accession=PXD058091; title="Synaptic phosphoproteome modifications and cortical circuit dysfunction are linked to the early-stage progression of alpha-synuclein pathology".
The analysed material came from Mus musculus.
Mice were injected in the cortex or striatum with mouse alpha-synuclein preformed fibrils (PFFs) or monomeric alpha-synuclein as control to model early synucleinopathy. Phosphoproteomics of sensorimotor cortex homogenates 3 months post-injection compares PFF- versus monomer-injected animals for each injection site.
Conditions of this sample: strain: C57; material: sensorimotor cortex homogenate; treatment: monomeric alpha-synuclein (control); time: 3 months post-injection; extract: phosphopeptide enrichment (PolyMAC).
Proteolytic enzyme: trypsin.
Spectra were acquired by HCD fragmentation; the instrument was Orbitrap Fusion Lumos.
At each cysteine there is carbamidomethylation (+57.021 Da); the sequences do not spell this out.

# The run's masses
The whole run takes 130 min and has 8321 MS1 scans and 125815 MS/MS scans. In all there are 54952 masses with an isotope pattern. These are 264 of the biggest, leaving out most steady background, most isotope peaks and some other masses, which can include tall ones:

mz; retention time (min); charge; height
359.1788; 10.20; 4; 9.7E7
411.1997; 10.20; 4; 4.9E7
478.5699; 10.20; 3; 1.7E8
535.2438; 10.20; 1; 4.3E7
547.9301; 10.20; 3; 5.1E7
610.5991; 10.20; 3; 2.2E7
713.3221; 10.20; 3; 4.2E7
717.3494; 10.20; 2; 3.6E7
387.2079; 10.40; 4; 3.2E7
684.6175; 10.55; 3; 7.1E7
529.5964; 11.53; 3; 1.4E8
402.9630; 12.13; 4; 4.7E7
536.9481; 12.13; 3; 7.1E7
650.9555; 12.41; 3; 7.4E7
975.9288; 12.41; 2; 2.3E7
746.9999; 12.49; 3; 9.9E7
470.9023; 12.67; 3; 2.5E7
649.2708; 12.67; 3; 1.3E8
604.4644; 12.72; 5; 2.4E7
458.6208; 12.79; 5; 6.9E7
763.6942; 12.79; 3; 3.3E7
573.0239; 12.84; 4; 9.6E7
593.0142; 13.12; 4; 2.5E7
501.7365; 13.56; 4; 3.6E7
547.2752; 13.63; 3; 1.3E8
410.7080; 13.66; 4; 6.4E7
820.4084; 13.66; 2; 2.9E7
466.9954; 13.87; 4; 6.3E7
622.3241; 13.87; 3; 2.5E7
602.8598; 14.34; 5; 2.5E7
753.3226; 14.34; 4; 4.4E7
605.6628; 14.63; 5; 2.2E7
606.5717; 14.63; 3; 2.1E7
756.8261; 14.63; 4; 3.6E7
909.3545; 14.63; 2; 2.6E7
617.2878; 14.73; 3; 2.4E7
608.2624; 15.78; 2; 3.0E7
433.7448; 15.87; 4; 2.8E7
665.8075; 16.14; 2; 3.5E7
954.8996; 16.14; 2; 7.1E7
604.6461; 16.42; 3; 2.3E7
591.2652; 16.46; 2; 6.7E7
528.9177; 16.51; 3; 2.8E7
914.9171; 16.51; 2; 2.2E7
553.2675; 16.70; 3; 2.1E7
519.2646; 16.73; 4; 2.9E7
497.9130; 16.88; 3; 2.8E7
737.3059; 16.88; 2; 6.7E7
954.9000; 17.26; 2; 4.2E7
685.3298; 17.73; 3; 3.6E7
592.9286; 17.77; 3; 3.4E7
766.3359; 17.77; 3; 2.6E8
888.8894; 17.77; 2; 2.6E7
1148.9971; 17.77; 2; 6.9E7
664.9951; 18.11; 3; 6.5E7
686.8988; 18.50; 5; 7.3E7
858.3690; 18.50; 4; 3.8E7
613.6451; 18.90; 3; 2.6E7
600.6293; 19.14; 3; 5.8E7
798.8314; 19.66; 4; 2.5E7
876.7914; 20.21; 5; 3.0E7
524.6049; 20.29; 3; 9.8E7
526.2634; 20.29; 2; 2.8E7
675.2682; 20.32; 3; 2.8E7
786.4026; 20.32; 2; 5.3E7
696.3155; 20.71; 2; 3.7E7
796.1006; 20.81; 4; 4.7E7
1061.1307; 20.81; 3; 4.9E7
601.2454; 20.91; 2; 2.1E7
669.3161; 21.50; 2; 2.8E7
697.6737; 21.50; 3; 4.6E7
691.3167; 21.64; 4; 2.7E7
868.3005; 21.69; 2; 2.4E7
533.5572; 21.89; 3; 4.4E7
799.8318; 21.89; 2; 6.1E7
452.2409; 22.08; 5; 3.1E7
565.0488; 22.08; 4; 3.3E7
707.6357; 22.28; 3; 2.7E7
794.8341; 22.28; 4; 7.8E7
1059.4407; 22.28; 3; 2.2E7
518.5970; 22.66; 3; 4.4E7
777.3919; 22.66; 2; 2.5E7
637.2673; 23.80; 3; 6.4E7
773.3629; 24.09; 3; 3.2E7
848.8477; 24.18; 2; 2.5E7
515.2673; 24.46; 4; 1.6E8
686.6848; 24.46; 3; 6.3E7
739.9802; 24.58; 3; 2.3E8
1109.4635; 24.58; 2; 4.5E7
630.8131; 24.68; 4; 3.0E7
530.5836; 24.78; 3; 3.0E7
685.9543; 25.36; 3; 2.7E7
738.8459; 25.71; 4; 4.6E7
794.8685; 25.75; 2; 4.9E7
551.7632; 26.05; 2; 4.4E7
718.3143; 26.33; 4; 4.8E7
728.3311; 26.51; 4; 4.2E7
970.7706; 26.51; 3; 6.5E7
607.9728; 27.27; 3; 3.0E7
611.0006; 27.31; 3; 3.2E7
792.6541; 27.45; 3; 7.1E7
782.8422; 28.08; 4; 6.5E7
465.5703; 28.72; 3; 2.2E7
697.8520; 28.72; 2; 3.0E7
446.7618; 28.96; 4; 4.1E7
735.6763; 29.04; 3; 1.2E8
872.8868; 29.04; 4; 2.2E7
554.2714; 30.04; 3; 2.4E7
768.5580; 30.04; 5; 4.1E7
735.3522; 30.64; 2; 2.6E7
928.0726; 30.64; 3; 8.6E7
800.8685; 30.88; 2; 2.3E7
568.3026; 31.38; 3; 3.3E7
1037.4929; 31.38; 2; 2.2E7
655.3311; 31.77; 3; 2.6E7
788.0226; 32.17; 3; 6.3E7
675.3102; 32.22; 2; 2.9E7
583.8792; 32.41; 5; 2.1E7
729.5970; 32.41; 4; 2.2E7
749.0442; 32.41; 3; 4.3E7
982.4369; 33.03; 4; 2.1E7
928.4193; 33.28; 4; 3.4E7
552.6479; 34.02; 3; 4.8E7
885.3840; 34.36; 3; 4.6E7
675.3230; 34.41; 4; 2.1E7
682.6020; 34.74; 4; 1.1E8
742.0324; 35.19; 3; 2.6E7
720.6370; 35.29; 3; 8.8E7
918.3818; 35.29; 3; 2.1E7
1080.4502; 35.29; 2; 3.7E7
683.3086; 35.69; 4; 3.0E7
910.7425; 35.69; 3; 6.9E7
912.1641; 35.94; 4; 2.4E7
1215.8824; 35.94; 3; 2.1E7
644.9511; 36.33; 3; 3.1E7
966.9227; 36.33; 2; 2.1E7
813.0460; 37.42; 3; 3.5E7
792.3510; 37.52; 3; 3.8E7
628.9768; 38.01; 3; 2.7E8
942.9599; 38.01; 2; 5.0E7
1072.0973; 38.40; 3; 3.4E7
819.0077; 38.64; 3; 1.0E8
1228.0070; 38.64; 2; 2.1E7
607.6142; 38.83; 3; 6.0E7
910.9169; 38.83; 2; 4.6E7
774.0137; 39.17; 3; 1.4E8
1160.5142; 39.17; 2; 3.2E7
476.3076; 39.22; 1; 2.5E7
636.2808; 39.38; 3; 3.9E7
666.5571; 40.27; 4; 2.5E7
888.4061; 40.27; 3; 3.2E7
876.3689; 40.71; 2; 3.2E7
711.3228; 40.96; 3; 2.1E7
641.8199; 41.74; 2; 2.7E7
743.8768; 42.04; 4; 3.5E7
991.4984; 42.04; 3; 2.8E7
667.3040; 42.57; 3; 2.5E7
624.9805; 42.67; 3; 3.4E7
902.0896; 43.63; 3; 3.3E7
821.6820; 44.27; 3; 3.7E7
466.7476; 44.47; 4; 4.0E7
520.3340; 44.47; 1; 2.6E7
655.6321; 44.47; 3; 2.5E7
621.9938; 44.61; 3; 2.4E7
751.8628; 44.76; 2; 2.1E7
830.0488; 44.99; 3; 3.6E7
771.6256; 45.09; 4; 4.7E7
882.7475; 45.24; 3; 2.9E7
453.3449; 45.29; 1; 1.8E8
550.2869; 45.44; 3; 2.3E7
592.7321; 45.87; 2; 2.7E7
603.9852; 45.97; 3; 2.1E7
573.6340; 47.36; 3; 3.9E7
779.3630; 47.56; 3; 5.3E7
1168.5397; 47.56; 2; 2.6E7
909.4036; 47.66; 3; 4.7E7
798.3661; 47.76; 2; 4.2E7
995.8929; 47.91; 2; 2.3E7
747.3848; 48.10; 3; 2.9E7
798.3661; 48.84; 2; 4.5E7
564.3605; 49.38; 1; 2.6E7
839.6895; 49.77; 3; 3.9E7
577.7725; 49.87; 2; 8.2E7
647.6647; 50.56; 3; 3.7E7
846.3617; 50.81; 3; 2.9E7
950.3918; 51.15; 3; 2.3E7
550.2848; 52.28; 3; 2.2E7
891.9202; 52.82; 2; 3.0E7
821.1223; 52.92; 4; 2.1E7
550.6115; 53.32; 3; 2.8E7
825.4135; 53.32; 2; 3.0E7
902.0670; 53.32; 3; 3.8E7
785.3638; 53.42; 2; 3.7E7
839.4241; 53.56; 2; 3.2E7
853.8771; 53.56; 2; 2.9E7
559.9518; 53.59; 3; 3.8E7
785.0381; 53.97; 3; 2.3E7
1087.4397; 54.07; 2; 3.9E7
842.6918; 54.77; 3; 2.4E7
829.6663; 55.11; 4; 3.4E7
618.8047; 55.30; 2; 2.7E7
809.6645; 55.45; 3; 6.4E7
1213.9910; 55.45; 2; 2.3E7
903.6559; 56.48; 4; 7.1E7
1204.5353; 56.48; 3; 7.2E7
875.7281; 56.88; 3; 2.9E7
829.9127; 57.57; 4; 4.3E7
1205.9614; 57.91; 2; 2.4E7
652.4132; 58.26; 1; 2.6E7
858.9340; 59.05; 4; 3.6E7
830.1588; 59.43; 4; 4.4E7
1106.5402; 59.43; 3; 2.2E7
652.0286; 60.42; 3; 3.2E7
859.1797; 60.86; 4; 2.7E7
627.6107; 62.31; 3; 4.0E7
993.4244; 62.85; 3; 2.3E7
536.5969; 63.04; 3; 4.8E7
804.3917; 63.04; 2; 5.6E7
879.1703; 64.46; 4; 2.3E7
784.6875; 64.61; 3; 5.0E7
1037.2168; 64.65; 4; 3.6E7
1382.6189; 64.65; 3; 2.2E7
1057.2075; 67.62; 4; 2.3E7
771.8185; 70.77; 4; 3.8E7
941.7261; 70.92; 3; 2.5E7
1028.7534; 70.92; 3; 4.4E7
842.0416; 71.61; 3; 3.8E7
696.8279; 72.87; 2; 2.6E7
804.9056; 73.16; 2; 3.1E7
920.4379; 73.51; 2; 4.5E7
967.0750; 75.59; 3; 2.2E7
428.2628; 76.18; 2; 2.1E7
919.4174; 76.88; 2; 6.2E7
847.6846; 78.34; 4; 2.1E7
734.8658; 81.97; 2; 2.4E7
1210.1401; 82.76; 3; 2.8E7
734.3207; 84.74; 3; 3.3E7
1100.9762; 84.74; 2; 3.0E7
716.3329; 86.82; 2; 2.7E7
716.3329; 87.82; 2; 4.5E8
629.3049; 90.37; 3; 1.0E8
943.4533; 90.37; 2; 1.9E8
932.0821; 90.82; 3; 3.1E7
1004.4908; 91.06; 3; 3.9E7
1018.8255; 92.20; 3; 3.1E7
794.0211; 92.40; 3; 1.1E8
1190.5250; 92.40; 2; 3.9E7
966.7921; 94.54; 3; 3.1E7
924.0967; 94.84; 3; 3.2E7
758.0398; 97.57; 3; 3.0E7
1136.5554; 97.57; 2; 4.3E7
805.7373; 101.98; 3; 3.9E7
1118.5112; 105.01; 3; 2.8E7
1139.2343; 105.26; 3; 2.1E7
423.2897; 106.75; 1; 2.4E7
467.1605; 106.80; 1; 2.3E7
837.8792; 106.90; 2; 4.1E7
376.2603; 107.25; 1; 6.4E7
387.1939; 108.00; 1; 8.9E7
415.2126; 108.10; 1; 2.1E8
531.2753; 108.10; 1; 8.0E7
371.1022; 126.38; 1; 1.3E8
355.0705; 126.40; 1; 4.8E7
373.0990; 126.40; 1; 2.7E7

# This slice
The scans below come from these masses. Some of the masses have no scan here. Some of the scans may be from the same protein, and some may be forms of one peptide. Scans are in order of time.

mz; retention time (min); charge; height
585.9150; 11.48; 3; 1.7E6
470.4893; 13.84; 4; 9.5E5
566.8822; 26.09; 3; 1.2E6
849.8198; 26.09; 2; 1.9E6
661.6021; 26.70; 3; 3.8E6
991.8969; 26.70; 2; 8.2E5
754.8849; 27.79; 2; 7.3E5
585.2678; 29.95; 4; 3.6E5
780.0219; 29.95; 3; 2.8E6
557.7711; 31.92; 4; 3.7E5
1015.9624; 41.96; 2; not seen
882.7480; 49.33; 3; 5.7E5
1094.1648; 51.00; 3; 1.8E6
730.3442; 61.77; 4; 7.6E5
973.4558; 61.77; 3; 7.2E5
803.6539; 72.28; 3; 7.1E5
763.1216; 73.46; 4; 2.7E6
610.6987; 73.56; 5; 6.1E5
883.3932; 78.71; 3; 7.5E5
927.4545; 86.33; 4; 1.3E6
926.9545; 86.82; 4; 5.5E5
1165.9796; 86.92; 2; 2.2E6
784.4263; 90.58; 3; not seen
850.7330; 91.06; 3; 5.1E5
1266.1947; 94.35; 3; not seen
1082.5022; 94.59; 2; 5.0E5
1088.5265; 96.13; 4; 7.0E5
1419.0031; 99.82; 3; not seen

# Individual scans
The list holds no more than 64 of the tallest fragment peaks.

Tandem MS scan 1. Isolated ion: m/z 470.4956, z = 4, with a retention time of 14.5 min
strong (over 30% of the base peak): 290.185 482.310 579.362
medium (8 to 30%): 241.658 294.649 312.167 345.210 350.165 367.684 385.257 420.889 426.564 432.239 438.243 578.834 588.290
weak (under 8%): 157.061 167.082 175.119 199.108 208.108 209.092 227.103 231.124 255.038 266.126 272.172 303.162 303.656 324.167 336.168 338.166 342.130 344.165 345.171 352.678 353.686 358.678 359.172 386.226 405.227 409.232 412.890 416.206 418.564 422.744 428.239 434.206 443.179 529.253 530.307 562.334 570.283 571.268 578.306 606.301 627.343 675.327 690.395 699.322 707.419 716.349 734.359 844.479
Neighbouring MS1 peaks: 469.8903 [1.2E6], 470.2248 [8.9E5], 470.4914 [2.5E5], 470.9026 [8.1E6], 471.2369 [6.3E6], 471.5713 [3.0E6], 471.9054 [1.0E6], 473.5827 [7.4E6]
Peaks accounted for: y1 (175.119); y2 (272.172); y3 (385.257); y4 (482.310); y4²⁺ (241.658); y5 (579.362); y5²⁺ (290.185); b7²⁺ (405.227); y5-NH3 (562.334); PE-CO internal (199.108); PE-H2O internal (209.092); PE internal (227.103)
Suggested sequence: ERLPELAM[Oxidation]SPCPPLPR
Confidence: 0.55
Runners-up: ERLPELAM[Oxidation]SPPCPLPR - 0.20

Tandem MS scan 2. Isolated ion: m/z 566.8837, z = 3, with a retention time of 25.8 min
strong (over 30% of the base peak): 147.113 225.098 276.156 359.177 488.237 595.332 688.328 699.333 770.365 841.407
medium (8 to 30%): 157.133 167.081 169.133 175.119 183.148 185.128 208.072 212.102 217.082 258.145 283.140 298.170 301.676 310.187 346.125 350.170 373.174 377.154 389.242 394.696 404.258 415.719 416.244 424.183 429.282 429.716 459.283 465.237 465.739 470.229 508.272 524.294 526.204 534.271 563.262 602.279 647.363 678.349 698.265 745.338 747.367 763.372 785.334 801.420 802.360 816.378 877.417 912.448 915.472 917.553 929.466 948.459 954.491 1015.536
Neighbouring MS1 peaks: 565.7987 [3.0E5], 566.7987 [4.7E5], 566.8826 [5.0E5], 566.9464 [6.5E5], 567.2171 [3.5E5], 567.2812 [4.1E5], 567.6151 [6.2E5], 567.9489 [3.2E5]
Peaks accounted for: y1 (147.113); y2 (276.156); y3 (389.242); b2 (225.098); b4 (526.204); y2-H2O (258.145); y7-H3PO4 (802.360)
Suggested sequence: SHWDDGTNDS[Phospho]DLEK
Confidence: 0.95
Runners-up: SHWDDGT[Phospho]NDSDLEK - 0.05
From: Microtubule-associated protein 1A (Map1a, Q9QYR6)

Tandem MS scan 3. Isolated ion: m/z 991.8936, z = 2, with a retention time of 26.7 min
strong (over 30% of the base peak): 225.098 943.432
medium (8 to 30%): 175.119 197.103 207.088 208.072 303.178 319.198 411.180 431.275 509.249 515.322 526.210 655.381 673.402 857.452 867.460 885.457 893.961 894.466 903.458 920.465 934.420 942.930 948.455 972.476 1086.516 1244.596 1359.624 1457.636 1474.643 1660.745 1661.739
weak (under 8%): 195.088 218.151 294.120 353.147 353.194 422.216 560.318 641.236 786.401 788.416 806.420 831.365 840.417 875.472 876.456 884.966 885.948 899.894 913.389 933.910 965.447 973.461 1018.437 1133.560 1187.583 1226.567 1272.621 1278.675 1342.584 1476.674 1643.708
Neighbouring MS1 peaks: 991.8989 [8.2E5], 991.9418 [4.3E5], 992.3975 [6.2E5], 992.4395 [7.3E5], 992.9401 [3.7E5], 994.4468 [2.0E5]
Against scan 2, the neutral mass is about 284.14 Da heavier. Shared peaks include that scan's b2 and b4. Moved by the same mass: that scan's y3 to 673.402 (y6 here).
Peaks accounted for: y1 (175.119); y3 (303.178); y4 (431.275); y5 (560.318); y6 (673.402); y7 (788.416); y12 (1342.584); b2 (225.098); b3 (411.180); b4 (526.210); b5 (641.236); y6-H2O (655.381); y8-H3PO4 (857.452); y9-H3PO4 (972.476); y10-H3PO4 (1086.516); y11-H3PO4 (1187.583); y12-H3PO4 (1244.596); y13-H3PO4 (1359.624); y14-H3PO4 (1474.643); y15-H3PO4 (1660.745); b2-H2O (207.088); a2 (197.103); y15-H3PO4 13C (1661.739)
Suggested sequence: SHWDDGTNDS[Phospho]DLEKGAR
Confidence: 0.85
From: Microtubule-associated protein 1A (Map1a, Q9QYR6)

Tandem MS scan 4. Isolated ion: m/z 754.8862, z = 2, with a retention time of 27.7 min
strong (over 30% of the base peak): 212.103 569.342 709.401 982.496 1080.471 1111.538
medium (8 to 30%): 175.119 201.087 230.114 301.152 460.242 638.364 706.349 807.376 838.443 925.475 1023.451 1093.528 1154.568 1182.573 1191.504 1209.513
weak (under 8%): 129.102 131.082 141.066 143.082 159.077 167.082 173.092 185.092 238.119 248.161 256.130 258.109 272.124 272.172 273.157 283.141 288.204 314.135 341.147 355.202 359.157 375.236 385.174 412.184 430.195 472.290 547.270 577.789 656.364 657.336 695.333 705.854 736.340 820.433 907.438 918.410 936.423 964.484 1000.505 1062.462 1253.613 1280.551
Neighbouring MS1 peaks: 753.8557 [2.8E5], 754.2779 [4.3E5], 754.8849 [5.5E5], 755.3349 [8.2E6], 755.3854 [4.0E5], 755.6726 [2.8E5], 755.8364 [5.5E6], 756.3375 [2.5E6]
Peaks accounted for: y2 (248.161); y4 (460.242); y6 (656.364); y9 (1000.505); y11 (1154.568); y11²⁺ (577.789); b4 (355.202); y1-H2O (129.102); y9-H2O (982.496)
Suggested sequence: VPSAPGQESPVPDTK
Confidence: 0.90
From: Microtubule-associated protein 1A (Map1a, Q9QYR6)

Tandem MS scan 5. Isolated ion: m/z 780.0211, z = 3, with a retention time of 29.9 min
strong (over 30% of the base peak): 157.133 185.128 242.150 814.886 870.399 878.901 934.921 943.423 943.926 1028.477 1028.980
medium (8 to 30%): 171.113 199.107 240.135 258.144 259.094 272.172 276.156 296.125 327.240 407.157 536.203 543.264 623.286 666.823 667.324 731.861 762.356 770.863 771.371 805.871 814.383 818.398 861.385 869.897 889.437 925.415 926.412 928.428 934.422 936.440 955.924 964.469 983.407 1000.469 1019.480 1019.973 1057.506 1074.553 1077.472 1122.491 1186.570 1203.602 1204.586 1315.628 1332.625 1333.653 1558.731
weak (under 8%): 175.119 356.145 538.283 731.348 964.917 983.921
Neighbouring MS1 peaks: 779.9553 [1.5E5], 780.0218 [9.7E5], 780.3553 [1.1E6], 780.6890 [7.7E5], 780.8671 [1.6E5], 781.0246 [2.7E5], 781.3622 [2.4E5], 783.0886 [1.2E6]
Peaks accounted for: y2 (276.156); y6 (818.398); y7 (889.437); y9 (1074.553); y10 (1203.602); y11 (1332.625); y11²⁺ (666.823); y12²⁺ (731.348); y13 (1558.731); y18²⁺ (1077.472); b2 (185.128); b3 (242.150); y2-H2O (258.144); y10-NH3 (1186.570); y11-NH3 (1315.628); y13-H2O²⁺ (770.863); y14-H3PO4²⁺ (814.383); y15-H3PO4²⁺ (878.901); y16-H3PO4²⁺ (943.423); y16-H2O²⁺ (983.407); y18-H3PO4²⁺ (1028.477); a2 (157.133); LG internal (171.113); EE internal (259.094); PEE internal (356.145); y11²⁺ 13C (667.324); y13-H2O²⁺ 13C (771.371); y14-H3PO4²⁺ 13C (814.886); y16-H3PO4²⁺ 13C (943.926); y18-H3PO4²⁺ 13C (1028.980)
Suggested sequence: ALGLEES[Phospho]PEEEGKAREQEEK
Confidence: 0.99
From: Microtubule-associated protein 1A (Map1a, Q9QYR6)

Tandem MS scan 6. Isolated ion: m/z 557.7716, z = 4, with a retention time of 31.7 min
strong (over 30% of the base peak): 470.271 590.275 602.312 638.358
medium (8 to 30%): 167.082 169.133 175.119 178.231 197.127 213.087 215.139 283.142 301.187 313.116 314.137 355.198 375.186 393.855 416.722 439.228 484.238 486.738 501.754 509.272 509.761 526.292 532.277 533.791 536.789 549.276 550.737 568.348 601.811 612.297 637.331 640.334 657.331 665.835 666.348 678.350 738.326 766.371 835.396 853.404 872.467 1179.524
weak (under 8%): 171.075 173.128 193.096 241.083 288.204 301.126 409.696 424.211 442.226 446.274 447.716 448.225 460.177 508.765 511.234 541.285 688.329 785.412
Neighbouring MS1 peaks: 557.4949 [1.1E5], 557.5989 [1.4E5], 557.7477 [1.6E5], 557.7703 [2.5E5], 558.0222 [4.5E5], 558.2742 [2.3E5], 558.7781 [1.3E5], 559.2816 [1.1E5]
Peaks accounted for: y1 (175.119); y4 (470.271); y6 (738.326); y8²⁺ (484.238); y10²⁺ (590.275); y10³⁺ (393.855); y12²⁺ (688.329); b2 (197.127); b4 (355.198); b6 (509.272); b7 (637.331); b8 (766.371); b9 (853.404); y6-H3PO4 (640.334); y10-H3PO4²⁺ (541.285); b9-H2O (835.396); a2 (169.133); PD internal (213.087); PGQ internal (283.142); PDTK internal (442.226)
Suggested sequence: VPSAPGQESPVPDTKST[Phospho]PPTR
Confidence: 0.55
Runners-up: VPSAPGQESPVPDTKS[Phospho]TPPTR - 0.40
From: Microtubule-associated protein 1A (Map1a, Q9QYR6)

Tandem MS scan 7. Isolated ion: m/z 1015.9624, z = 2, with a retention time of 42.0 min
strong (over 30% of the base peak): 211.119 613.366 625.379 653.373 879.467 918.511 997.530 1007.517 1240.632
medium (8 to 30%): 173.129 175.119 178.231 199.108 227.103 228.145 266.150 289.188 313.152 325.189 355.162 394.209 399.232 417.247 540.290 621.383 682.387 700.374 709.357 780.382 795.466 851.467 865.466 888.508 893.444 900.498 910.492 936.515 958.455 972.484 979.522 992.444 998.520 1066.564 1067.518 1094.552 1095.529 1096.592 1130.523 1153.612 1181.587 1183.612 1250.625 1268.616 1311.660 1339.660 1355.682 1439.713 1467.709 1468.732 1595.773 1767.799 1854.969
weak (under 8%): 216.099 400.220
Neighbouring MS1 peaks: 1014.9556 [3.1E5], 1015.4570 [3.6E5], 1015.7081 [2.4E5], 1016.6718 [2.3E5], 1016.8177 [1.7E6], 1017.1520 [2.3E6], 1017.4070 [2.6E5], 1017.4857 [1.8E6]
Peaks accounted for: nothing assigned
Suggested sequence: no reliable match

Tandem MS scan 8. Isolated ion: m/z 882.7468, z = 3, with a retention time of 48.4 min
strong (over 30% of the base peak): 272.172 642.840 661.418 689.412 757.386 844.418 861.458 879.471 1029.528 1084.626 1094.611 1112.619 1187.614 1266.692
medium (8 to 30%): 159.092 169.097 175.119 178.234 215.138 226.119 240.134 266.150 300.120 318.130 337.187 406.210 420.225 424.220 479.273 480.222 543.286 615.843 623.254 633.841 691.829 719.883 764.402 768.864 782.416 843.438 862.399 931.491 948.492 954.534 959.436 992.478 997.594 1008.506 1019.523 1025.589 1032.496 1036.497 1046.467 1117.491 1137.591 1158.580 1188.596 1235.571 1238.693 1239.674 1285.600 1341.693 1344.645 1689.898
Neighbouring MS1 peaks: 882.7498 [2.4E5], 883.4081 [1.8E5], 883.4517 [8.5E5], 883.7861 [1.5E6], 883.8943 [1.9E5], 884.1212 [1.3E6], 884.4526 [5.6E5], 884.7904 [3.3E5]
Peaks accounted for: y1 (175.119); y4²⁺ (266.150); y6 (757.386); y7 (844.418); y9 (1029.528); y10 (1158.580); y11 (1344.645); b3-H3PO4 (300.120); immonium W (159.092)
Suggested sequence: ETS[Phospho]PTRGEPVPAWEGKSPEQEVR
Confidence: 0.55
Runners-up: ETSPT[Phospho]RGEPVPAWEGKSPEQEVR - 0.20; ET[Phospho]SPTRGEPVPAWEGKSPEQEVR - 0.15
From: Microtubule-associated protein 1A (Map1a, Q9QYR6)

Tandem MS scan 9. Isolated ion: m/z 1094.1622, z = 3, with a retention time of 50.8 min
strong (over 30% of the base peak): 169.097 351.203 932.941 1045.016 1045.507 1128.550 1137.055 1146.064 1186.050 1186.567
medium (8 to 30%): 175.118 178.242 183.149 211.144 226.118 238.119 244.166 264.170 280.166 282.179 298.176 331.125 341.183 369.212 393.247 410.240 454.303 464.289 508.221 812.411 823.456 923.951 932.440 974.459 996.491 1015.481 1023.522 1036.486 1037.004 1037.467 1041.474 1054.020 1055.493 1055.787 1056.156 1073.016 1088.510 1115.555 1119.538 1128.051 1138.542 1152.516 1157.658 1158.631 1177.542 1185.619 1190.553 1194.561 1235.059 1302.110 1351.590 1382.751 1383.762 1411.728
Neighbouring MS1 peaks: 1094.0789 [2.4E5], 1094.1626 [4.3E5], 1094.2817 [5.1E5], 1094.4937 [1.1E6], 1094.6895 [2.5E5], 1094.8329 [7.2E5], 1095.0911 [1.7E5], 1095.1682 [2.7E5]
Peaks accounted for: y2 (244.166); y4 (508.221); y8 (1036.486); y10 (1190.553); y22²⁺ (1235.059); b2 (169.097); b3 (282.179); b4 (369.212); b8 (812.411); y4-H3PO4 (410.240); y9-H2O (1115.555); y20-H3PO4²⁺ (1054.020); y22-H3PO4²⁺ (1186.050); b3-H2O (264.170); b4-H2O (351.203); b5-H2O (464.289); PIS-H2O internal (280.166); PIS internal (298.176); SQD internal (331.125)
Suggested sequence: APISLSQDPS[Phospho]PPLNGSTTSCGPDRRTPS[Phospho]PK
Confidence: 0.60
Runners-up: APISLSQDPSPPLNGSTTSCGPDRRT[Phospho]PS[Phospho]PK - 0.10; APISLSQDPS[Phospho]PPLNGSTTSCGPDRRT[Phospho]PSPK - 0.05
From: Microtubule-associated protein 1A (Map1a, Q9QYR6), if the peptide is right

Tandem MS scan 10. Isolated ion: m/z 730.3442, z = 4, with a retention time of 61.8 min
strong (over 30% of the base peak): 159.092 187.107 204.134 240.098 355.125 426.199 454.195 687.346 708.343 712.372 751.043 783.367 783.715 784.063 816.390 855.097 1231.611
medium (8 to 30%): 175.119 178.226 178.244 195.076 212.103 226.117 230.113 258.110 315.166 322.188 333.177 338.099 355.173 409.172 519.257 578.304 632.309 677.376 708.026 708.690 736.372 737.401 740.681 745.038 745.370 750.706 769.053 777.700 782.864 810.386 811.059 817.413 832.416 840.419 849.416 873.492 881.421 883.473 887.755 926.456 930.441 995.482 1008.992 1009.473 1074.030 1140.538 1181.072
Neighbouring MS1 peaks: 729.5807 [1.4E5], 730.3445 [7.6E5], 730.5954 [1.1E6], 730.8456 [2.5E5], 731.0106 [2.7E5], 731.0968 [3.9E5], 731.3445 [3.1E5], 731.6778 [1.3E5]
Peaks accounted for: y2 (204.134); y3 (333.177); y4 (519.257); y6 (687.346); y8 (883.473); y13²⁺ (712.372); y19³⁺ (740.681); y20³⁺ (783.367); y21³⁺ (816.390); y22³⁺ (849.416); y23³⁺ (887.755); y24³⁺ (930.441); b2 (258.110); y2-NH3 (187.107); y3-H2O (315.166); y9-NH3 (995.482); b2-H2O (240.098); b3-H2O (355.125); b4-H2O (454.195); a2 (230.113); immonium W (159.092)
Suggested sequence: EQDVVQGWRETS[Phospho]PTRGEPVPAWEGK
Confidence: 0.85
Runners-up: EQDVVQGWRET[Phospho]SPTRGEPVPAWEGK - 0.10
From: Microtubule-associated protein 1A (Map1a, Q9QYR6)

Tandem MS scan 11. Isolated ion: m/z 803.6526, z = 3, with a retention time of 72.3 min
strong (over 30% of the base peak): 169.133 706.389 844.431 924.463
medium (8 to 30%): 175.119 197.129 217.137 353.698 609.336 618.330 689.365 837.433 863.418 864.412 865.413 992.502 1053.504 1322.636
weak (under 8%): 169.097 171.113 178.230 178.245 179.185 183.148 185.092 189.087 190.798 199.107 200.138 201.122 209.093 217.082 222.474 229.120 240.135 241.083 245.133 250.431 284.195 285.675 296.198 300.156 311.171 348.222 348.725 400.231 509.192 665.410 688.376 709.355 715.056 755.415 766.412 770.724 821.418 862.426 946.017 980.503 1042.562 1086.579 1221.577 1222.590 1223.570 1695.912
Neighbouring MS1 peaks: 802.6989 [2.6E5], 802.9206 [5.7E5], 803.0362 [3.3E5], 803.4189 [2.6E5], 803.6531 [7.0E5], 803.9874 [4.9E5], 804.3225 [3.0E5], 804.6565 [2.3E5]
Peaks accounted for: y1 (175.119); y5 (609.336); y6 (706.389); y6²⁺ (353.698); y7 (837.433); y8 (924.463); y9 (1053.504); b2 (245.133); y6-H2O (688.376); y6-NH3 (689.365); a2 (217.137)
Suggested sequence: LMDDNDS[Phospho]ENNQESMPSLSFR
Confidence: 0.90
From: A-type voltage-gated potassium channel KCND3 (Kcnd3, Q9Z0V1)

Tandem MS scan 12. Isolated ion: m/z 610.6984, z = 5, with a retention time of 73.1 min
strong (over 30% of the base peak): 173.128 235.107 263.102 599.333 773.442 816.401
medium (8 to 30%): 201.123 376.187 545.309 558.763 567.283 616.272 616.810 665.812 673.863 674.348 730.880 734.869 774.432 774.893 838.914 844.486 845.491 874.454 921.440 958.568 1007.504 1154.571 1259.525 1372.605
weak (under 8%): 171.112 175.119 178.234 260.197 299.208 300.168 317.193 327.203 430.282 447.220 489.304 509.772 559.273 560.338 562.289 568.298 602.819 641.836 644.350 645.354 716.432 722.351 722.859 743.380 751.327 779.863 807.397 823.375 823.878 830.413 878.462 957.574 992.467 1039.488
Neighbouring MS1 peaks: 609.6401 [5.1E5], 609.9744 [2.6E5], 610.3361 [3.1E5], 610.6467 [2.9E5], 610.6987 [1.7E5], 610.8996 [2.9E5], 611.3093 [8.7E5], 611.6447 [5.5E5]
Peaks accounted for: y1 (175.119); y5 (599.333); y5²⁺ (300.168); y9²⁺ (558.763); y10²⁺ (616.272); y11²⁺ (665.812); y12²⁺ (722.351); y13²⁺ (779.863); y14²⁺ (823.375); b2 (171.112); b11²⁺ (545.309); b12²⁺ (602.819); y9-H3PO4²⁺ (509.772); y10-H3PO4²⁺ (567.283); y11-H3PO4²⁺ (616.810); y13-H3PO4²⁺ (730.880); y15-H3PO4²⁺ (838.914); y12²⁺ 13C (722.859); y14²⁺ 13C (823.878)
Suggested sequence: LGIAVIHGEAQDAESDLVDGRHS[Phospho]PPMVR
Confidence: 0.90
From: Phosphoribosyl pyrophosphate synthase-associated protein 2 (Prpsap2, Q8R574)

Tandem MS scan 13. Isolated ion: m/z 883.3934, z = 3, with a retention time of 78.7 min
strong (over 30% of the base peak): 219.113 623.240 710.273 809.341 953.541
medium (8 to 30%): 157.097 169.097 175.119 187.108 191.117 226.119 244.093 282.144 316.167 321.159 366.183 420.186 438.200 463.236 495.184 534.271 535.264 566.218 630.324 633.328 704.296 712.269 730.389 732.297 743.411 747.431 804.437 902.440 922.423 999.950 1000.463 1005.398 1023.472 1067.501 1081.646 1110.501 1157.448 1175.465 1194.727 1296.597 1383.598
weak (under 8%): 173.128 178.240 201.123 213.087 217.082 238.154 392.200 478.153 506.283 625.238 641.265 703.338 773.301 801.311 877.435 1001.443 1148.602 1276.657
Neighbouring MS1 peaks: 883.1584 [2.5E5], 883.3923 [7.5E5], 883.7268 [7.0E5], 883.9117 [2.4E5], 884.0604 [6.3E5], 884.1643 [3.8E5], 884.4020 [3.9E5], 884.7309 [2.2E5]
Peaks accounted for: y1 (175.119); y3 (495.184); y4 (566.218); y5 (623.240); y6 (710.273); y7 (809.341); y8 (922.423); y9 (1023.472); y10 (1110.501); y13 (1383.598); b2 (219.113); b3 (366.183); b4 (463.236); b5 (534.271); b9 (902.440); y3-NH3 (478.153); a2 (191.117); PA internal (169.097); VS internal (187.108); ES internal (217.082); PPS internal (282.144); FPA internal (316.167); FFP internal (392.200)
Suggested sequence: AFFPAPPSSS[Phospho]PVSGESTIVSGACCR
Confidence: 0.90
From: Phospholipid phosphatase-related protein type 2 (Plppr2, Q8VCY8)

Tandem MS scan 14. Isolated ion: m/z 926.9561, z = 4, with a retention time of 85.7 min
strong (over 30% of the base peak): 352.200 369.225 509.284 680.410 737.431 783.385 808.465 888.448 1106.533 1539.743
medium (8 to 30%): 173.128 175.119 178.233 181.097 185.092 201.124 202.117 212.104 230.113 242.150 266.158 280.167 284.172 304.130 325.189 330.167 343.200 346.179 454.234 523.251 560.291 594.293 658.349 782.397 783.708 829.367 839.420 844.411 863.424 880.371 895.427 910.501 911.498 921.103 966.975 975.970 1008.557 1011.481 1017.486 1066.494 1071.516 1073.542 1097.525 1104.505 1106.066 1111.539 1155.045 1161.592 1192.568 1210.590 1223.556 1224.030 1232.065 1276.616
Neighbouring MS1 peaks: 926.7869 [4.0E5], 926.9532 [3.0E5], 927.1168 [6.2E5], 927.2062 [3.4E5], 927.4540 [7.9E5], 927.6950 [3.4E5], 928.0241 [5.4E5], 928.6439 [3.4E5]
Peaks accounted for: y1 (175.119); y3 (369.225); y6 (680.410); y7 (737.431); y8 (808.465); b6 (658.349); b23²⁺ (1232.065); y3-NH3 (352.200); y21-NH3²⁺ (1106.066); b11-H3PO4 (1071.516); b19-H3PO4²⁺ (966.975); b23-NH3²⁺ (1223.556); LAG internal (242.150); PNL internal (325.189); ELS internal (330.167); ASLA internal (343.200); PTF internal (346.179)
Suggested sequence: SAEKELSSAVS[Phospho]PPNLHSDTPTFSYASLAGPTIPPR
Confidence: 0.35
Runners-up: SAEKELSS[Phospho]AVSPPNLHSDTPTFSYASLAGPTIPPR - 0.20; SAEKELS[Phospho]SAVSPPNLHSDTPTFSYASLAGPTIPPR - 0.20; SAEKELSSAVSPPNLHSDTPTFSY[Phospho]ASLAGPTIPPR - 0.10
From: Microtubule-associated protein 1A (Map1a, Q9QYR6)

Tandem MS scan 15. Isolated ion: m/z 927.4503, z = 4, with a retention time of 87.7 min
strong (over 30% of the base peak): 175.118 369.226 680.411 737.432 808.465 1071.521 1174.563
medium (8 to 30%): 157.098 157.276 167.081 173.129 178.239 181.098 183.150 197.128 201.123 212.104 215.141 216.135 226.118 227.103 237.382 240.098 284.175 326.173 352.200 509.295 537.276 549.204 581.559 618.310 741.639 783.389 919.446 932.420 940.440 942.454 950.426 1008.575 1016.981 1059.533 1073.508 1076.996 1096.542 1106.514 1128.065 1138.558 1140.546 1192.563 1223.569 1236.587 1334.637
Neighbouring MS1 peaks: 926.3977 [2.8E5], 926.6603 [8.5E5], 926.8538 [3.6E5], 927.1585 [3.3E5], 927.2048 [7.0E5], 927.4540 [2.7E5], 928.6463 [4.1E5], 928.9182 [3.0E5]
Peaks accounted for: y1 (175.118); y3 (369.226); y6 (680.411); y7 (737.432); y8 (808.465); y10 (1008.575); y3-NH3 (352.200); b11-H3PO4 (1071.521); b21-H2O²⁺ (1106.514); AGP internal (226.118); PN[Deamidated]L internal (326.173)
Suggested sequence: S[Phospho]AEKELSSAVSPPN[Deamidated]LHSDTPTFSYASLAGPTIPPR picked at isotope +1
Confidence: 0.30
Runners-up: S[Phospho]AEKELSSAVSPPNLHSDTPTFSYASLAGPTIPPR picked at isotope +2 - 0.15; SAEKELSSAVS[Phospho]PPNLHSDTPTFSYASLAGPTIPPR picked at isotope +2 - 0.05
From: Microtubule-associated protein 1A (Map1a, Q9QYR6), if the peptide is right

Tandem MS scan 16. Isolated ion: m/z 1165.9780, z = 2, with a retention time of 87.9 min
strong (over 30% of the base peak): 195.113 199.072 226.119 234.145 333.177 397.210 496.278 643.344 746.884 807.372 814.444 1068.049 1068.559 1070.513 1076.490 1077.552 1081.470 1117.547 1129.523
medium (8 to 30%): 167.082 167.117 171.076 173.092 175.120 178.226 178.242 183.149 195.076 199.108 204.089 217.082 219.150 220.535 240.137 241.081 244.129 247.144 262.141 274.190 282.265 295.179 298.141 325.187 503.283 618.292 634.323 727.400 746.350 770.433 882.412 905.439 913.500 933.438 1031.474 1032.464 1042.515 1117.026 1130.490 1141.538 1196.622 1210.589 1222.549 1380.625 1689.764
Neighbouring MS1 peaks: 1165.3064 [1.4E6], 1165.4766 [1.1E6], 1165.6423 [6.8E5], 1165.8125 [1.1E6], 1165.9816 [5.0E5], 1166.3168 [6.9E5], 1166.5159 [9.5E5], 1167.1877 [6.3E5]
Peaks accounted for: nothing assigned
Suggested sequence: unassigned

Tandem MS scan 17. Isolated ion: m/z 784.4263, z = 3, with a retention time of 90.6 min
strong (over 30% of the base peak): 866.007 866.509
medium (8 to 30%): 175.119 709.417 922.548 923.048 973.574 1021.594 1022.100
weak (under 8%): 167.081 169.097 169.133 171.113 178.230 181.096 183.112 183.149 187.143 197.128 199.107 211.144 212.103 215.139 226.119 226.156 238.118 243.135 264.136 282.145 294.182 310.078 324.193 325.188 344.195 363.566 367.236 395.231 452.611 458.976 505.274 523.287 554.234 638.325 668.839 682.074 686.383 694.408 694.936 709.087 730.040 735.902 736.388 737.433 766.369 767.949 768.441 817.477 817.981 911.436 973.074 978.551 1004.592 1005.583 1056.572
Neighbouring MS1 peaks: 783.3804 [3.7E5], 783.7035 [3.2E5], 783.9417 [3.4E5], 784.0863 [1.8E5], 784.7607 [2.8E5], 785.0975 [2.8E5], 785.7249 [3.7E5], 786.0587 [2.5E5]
Peaks accounted for: y1 (175.119); y7 (737.433); y10 (1004.592); y13²⁺ (694.408); y14²⁺ (767.949); y15²⁺ (817.477); y16²⁺ (866.007); y17²⁺ (922.548); y18²⁺ (973.074); y19²⁺ (1021.594); b3 (310.078); b3-H3PO4 (212.103); b6-H3PO4 (523.287); PVF internal (344.195); PTPV internal (395.231); y15²⁺ 13C (817.981); y16²⁺ 13C (866.509); y17²⁺ 13C (923.048); y18²⁺ 13C (973.574); y19²⁺ 13C (1022.100)
Suggested sequence: AGT[Phospho]PTLPVFQVRPGLPPTPVAR
Confidence: 0.90
From: XK-related protein 7 (Xkr7, Q5GH64)

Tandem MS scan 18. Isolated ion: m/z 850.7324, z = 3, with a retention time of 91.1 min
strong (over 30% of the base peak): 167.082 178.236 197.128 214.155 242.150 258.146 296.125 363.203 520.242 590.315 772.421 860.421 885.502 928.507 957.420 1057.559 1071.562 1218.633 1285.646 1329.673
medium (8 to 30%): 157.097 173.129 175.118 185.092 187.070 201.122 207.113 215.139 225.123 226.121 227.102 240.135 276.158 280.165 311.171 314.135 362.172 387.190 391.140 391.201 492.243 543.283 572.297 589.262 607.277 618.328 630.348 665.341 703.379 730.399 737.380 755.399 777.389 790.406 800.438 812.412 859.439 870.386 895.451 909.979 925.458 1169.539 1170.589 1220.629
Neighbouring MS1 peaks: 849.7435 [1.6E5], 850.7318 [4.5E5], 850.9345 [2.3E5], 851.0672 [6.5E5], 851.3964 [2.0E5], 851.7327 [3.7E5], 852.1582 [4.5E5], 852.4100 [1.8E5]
Peaks accounted for: y2 (276.158); y5 (590.315); y7 (870.386); y8²⁺ (492.243); y10 (1169.539); b2 (242.150); y2-H2O (258.146); y3-H2O (387.190); y5-H2O (572.297); y7-H3PO4 (772.421); y8-H3PO4 (885.502); y10-H3PO4 (1071.562); y11-H3PO4 (1218.633); y13-H3PO4²⁺ (730.399); b2-NH3 (225.123); b3-H3PO4 (311.171); b3-H2O (391.140); b7-H3PO4 (737.380); b9-H3PO4 (895.451); a2 (214.155); PES-H2O internal (296.125); PES internal (314.135)
Suggested sequence: QLS[Phospho]PESLGTLQFGELS[Phospho]LGKEEK
Confidence: 0.75
Runners-up: QLSPES[Phospho]LGTLQFGELS[Phospho]LGKEEK - 0.10
From: Microtubule-associated protein 1A (Map1a, Q9QYR6)

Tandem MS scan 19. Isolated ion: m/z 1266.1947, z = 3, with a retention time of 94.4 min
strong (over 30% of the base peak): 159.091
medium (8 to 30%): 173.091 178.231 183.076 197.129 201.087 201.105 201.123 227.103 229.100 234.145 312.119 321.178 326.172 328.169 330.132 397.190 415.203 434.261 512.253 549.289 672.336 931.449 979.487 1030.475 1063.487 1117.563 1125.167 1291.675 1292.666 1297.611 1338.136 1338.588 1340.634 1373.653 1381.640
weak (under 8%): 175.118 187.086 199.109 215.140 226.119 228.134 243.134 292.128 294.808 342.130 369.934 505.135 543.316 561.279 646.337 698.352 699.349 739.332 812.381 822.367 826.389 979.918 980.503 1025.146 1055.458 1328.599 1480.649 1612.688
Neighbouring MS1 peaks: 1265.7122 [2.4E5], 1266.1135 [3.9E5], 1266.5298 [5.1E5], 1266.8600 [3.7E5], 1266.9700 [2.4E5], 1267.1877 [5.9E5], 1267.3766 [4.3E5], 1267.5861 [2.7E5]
Peaks accounted for: y2 (234.145); y3 (321.178); y4 (434.261); y5 (549.289); y9 (979.487); y12 (1291.675); y12²⁺ (646.337); b4 (512.253); b3-H2O (397.190); a2 (201.123); PMV internal (328.169); PED internal (342.130); immonium W (159.091)
Suggested sequence: DLWPMVS[Phospho]PEDTQS[Phospho]LS[Phospho]FSEESPSKETSLDISSK
Confidence: 0.25
Runners-up: DLWPMVS[Phospho]PEDT[Phospho]QSLS[Phospho]FSEESPSKETSLDISSK - 0.15; DLWPMVS[Phospho]PEDT[Phospho]QS[Phospho]LSFSEESPSKETSLDISSK - 0.15; DLWPMVSPEDTQS[Phospho]LS[Phospho]FSEES[Phospho]PSKETSLDISSK - 0.10
From: Microtubule-associated protein 1A (Map1a, Q9QYR6), if the peptide is right

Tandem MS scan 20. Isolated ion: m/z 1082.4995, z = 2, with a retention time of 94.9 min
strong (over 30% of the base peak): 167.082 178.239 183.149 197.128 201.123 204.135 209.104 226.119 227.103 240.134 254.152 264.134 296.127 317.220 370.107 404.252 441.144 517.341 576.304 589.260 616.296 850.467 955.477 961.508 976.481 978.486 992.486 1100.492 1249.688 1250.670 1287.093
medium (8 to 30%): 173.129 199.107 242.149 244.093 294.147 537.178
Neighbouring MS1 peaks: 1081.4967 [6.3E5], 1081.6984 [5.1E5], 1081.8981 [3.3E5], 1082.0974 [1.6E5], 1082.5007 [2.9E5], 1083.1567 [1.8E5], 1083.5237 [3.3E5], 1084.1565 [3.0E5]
Peaks accounted for: y2 (204.135); y3 (317.220); y4 (404.252); y5 (517.341); y8 (850.467); y12 (1249.688); b2 (242.149); y9-NH3 (961.508)
Suggested sequence: QLS[Phospho]PES[Phospho]LGTLQFGELSLGK
Confidence: 0.90
From: Microtubule-associated protein 1A (Map1a, Q9QYR6)

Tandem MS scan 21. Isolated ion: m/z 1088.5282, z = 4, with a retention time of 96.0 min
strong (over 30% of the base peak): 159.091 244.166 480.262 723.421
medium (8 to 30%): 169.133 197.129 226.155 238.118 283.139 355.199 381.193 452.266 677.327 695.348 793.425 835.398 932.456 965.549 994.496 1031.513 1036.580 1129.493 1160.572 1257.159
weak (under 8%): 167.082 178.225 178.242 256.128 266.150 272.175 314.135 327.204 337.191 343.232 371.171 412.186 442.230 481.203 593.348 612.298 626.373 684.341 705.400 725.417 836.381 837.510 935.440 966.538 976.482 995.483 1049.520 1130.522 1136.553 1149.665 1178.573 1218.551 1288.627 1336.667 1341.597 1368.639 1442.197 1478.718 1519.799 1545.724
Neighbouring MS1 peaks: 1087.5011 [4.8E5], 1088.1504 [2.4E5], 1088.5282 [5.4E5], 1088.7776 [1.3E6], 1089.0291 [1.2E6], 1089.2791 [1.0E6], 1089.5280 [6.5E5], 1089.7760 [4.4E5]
Peaks accounted for: y2 (244.166); y3 (343.232); y5 (626.373); y6 (723.421); y8 (965.549); y9 (1036.580); y10 (1149.665); y22²⁺ (1257.159); b2 (197.129); b4 (355.199); b11 (1129.493); b13 (1341.597); y2-H2O (226.155); b3-H2O (266.150); b4-H2O (337.191); b9-H3PO4 (835.398); b10-H3PO4 (932.456); b11-H3PO4 (1031.513); a2 (169.133); a4 (327.204); PSA-H2O internal (238.118); PSA internal (256.128); PGQ internal (283.139); PDT internal (314.135); PSW internal (371.171); PPW internal (381.193); PGQE internal (412.186); PDTK internal (442.230); PPTR internal (452.266); PPWV internal (480.262); PPTRNE internal (695.348); immonium W (159.091)
Suggested sequence: VPSAPGQES[Phospho]PVPDTKST[Phospho]PPTRNEPTTPSWLAEIPPWVPK
Confidence: 0.25
Runners-up: VPSAPGQESPVPDTKS[Phospho]T[Phospho]PPTRNEPTTPSWLAEIPPWVPK - 0.10; VPSAPGQES[Phospho]PVPDTKS[Phospho]TPPTRNEPTTPSWLAEIPPWVPK - 0.10; VPSAPGQESPVPDTKST[Phospho]PPTRNEPTT[Phospho]PSWLAEIPPWVPK - 0.05
From: Microtubule-associated protein 1A (Map1a, Q9QYR6), if the peptide is right

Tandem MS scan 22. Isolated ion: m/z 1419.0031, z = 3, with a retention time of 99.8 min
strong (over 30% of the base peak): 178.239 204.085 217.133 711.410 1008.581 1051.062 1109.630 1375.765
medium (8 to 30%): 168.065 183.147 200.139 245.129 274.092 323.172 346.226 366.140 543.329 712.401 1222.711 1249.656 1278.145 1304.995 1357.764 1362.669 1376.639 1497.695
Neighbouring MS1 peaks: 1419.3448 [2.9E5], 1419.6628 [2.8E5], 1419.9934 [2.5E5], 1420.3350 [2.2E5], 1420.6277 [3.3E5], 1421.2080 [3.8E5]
Peaks accounted for: y5 (543.329); y7 (711.410); y10 (1008.581); y11 (1109.630); y12 (1222.711); b2 (245.129); a2 (217.133)
Suggested sequence: FPPGLEVAEQS[Phospho]SGELGPGNEPAAHS[Phospho]LWDLTPLSPAPLASR
Confidence: 0.25
Runners-up: FPPGLEVAEQSS[Phospho]GELGPGNEPAAHS[Phospho]LWDLTPLSPAPLASR - 0.25; FPPGLEVAEQS[Phospho]S[Phospho]GELGPGNEPAAHSLWDLTPLSPAPLASR - 0.05
From: Microtubule-associated protein 1A (Map1a, Q9QYR6), if the peptide is right

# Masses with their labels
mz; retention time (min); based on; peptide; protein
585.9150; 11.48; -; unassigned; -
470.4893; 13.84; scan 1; ERLPELAM[Oxidation]SPCPPLPR (uncertain); -
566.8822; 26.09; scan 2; SHWDDGTNDS[Phospho]DLEK (site uncertain); Map1a
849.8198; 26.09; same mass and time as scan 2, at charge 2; SHWDDGTNDS[Phospho]DLEK (site uncertain); Map1a
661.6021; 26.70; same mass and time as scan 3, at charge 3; SHWDDGTNDS[Phospho]DLEKGAR; Map1a
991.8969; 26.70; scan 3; SHWDDGTNDS[Phospho]DLEKGAR; Map1a
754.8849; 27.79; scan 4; VPSAPGQESPVPDTK; Map1a
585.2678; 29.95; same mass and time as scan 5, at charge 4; ALGLEES[Phospho]PEEEGKAREQEEK; Map1a
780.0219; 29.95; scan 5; ALGLEES[Phospho]PEEEGKAREQEEK; Map1a
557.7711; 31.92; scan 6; VPSAPGQESPVPDTKST[Phospho]PPTR (site uncertain); Map1a
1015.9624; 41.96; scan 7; unassigned; -
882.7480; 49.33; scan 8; ETS[Phospho]PTRGEPVPAWEGKSPEQEVR (site uncertain); Map1a
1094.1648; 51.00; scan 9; APISLSQDPS[Phospho]PPLNGSTTSCGPDRRTPS[Phospho]PK (uncertain); Map1a, if the peptide is right
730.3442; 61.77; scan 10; EQDVVQGWRETS[Phospho]PTRGEPVPAWEGK (site uncertain); Map1a
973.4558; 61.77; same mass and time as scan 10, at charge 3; EQDVVQGWRETS[Phospho]PTRGEPVPAWEGK (site uncertain); Map1a
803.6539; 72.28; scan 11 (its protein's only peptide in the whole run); LMDDNDS[Phospho]ENNQESMPSLSFR; Kcnd3 (rests on one peptide)
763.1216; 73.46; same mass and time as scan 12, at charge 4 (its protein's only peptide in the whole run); LGIAVIHGEAQDAESDLVDGRHS[Phospho]PPMVR; Prpsap2 (rests on one peptide)
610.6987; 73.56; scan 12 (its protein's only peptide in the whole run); LGIAVIHGEAQDAESDLVDGRHS[Phospho]PPMVR; Prpsap2 (rests on one peptide)
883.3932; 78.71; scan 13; AFFPAPPSSS[Phospho]PVSGESTIVSGACCR; Plppr2
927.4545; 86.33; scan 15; S[Phospho]AEKELSSAVSPPN[Deamidated]LHSDTPTFSYASLAGPTIPPR picked at isotope +1 (only a guess); Map1a, if the peptide is right
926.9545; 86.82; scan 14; SAEKELSSAVS[Phospho]PPNLHSDTPTFSYASLAGPTIPPR (site uncertain); Map1a
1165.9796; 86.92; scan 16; unassigned; -
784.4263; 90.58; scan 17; AGT[Phospho]PTLPVFQVRPGLPPTPVAR; Xkr7
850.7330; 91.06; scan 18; QLS[Phospho]PESLGTLQFGELS[Phospho]LGKEEK (site uncertain); Map1a
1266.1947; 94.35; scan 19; DLWPMVS[Phospho]PEDTQS[Phospho]LS[Phospho]FSEESPSKETSLDISSK (only a guess); Map1a, if the peptide is right
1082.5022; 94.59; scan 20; QLS[Phospho]PES[Phospho]LGTLQFGELSLGK; Map1a
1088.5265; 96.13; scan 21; VPSAPGQES[Phospho]PVPDTKST[Phospho]PPTRNEPTTPSWLAEIPPWVPK (only a guess); Map1a, if the peptide is right
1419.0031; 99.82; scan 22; FPPGLEVAEQS[Phospho]SGELGPGNEPAAHS[Phospho]LWDLTPLSPAPLASR (only a guess); Map1a, if the peptide is right

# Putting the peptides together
- Scans 2, 3, 4, 5, 6, 8, 10, 14, 18 and 20: 10 peptides of Microtubule-associated protein 1A (Map1a, Q9QYR6). These scans cover residues 1203-1224, 1600-1619, 1623-1654, 1781-1801, 1983-2017 and 2073-2089 of its 2776 residues. Scans 9, 15, 19, 21 and 22 may belong here too.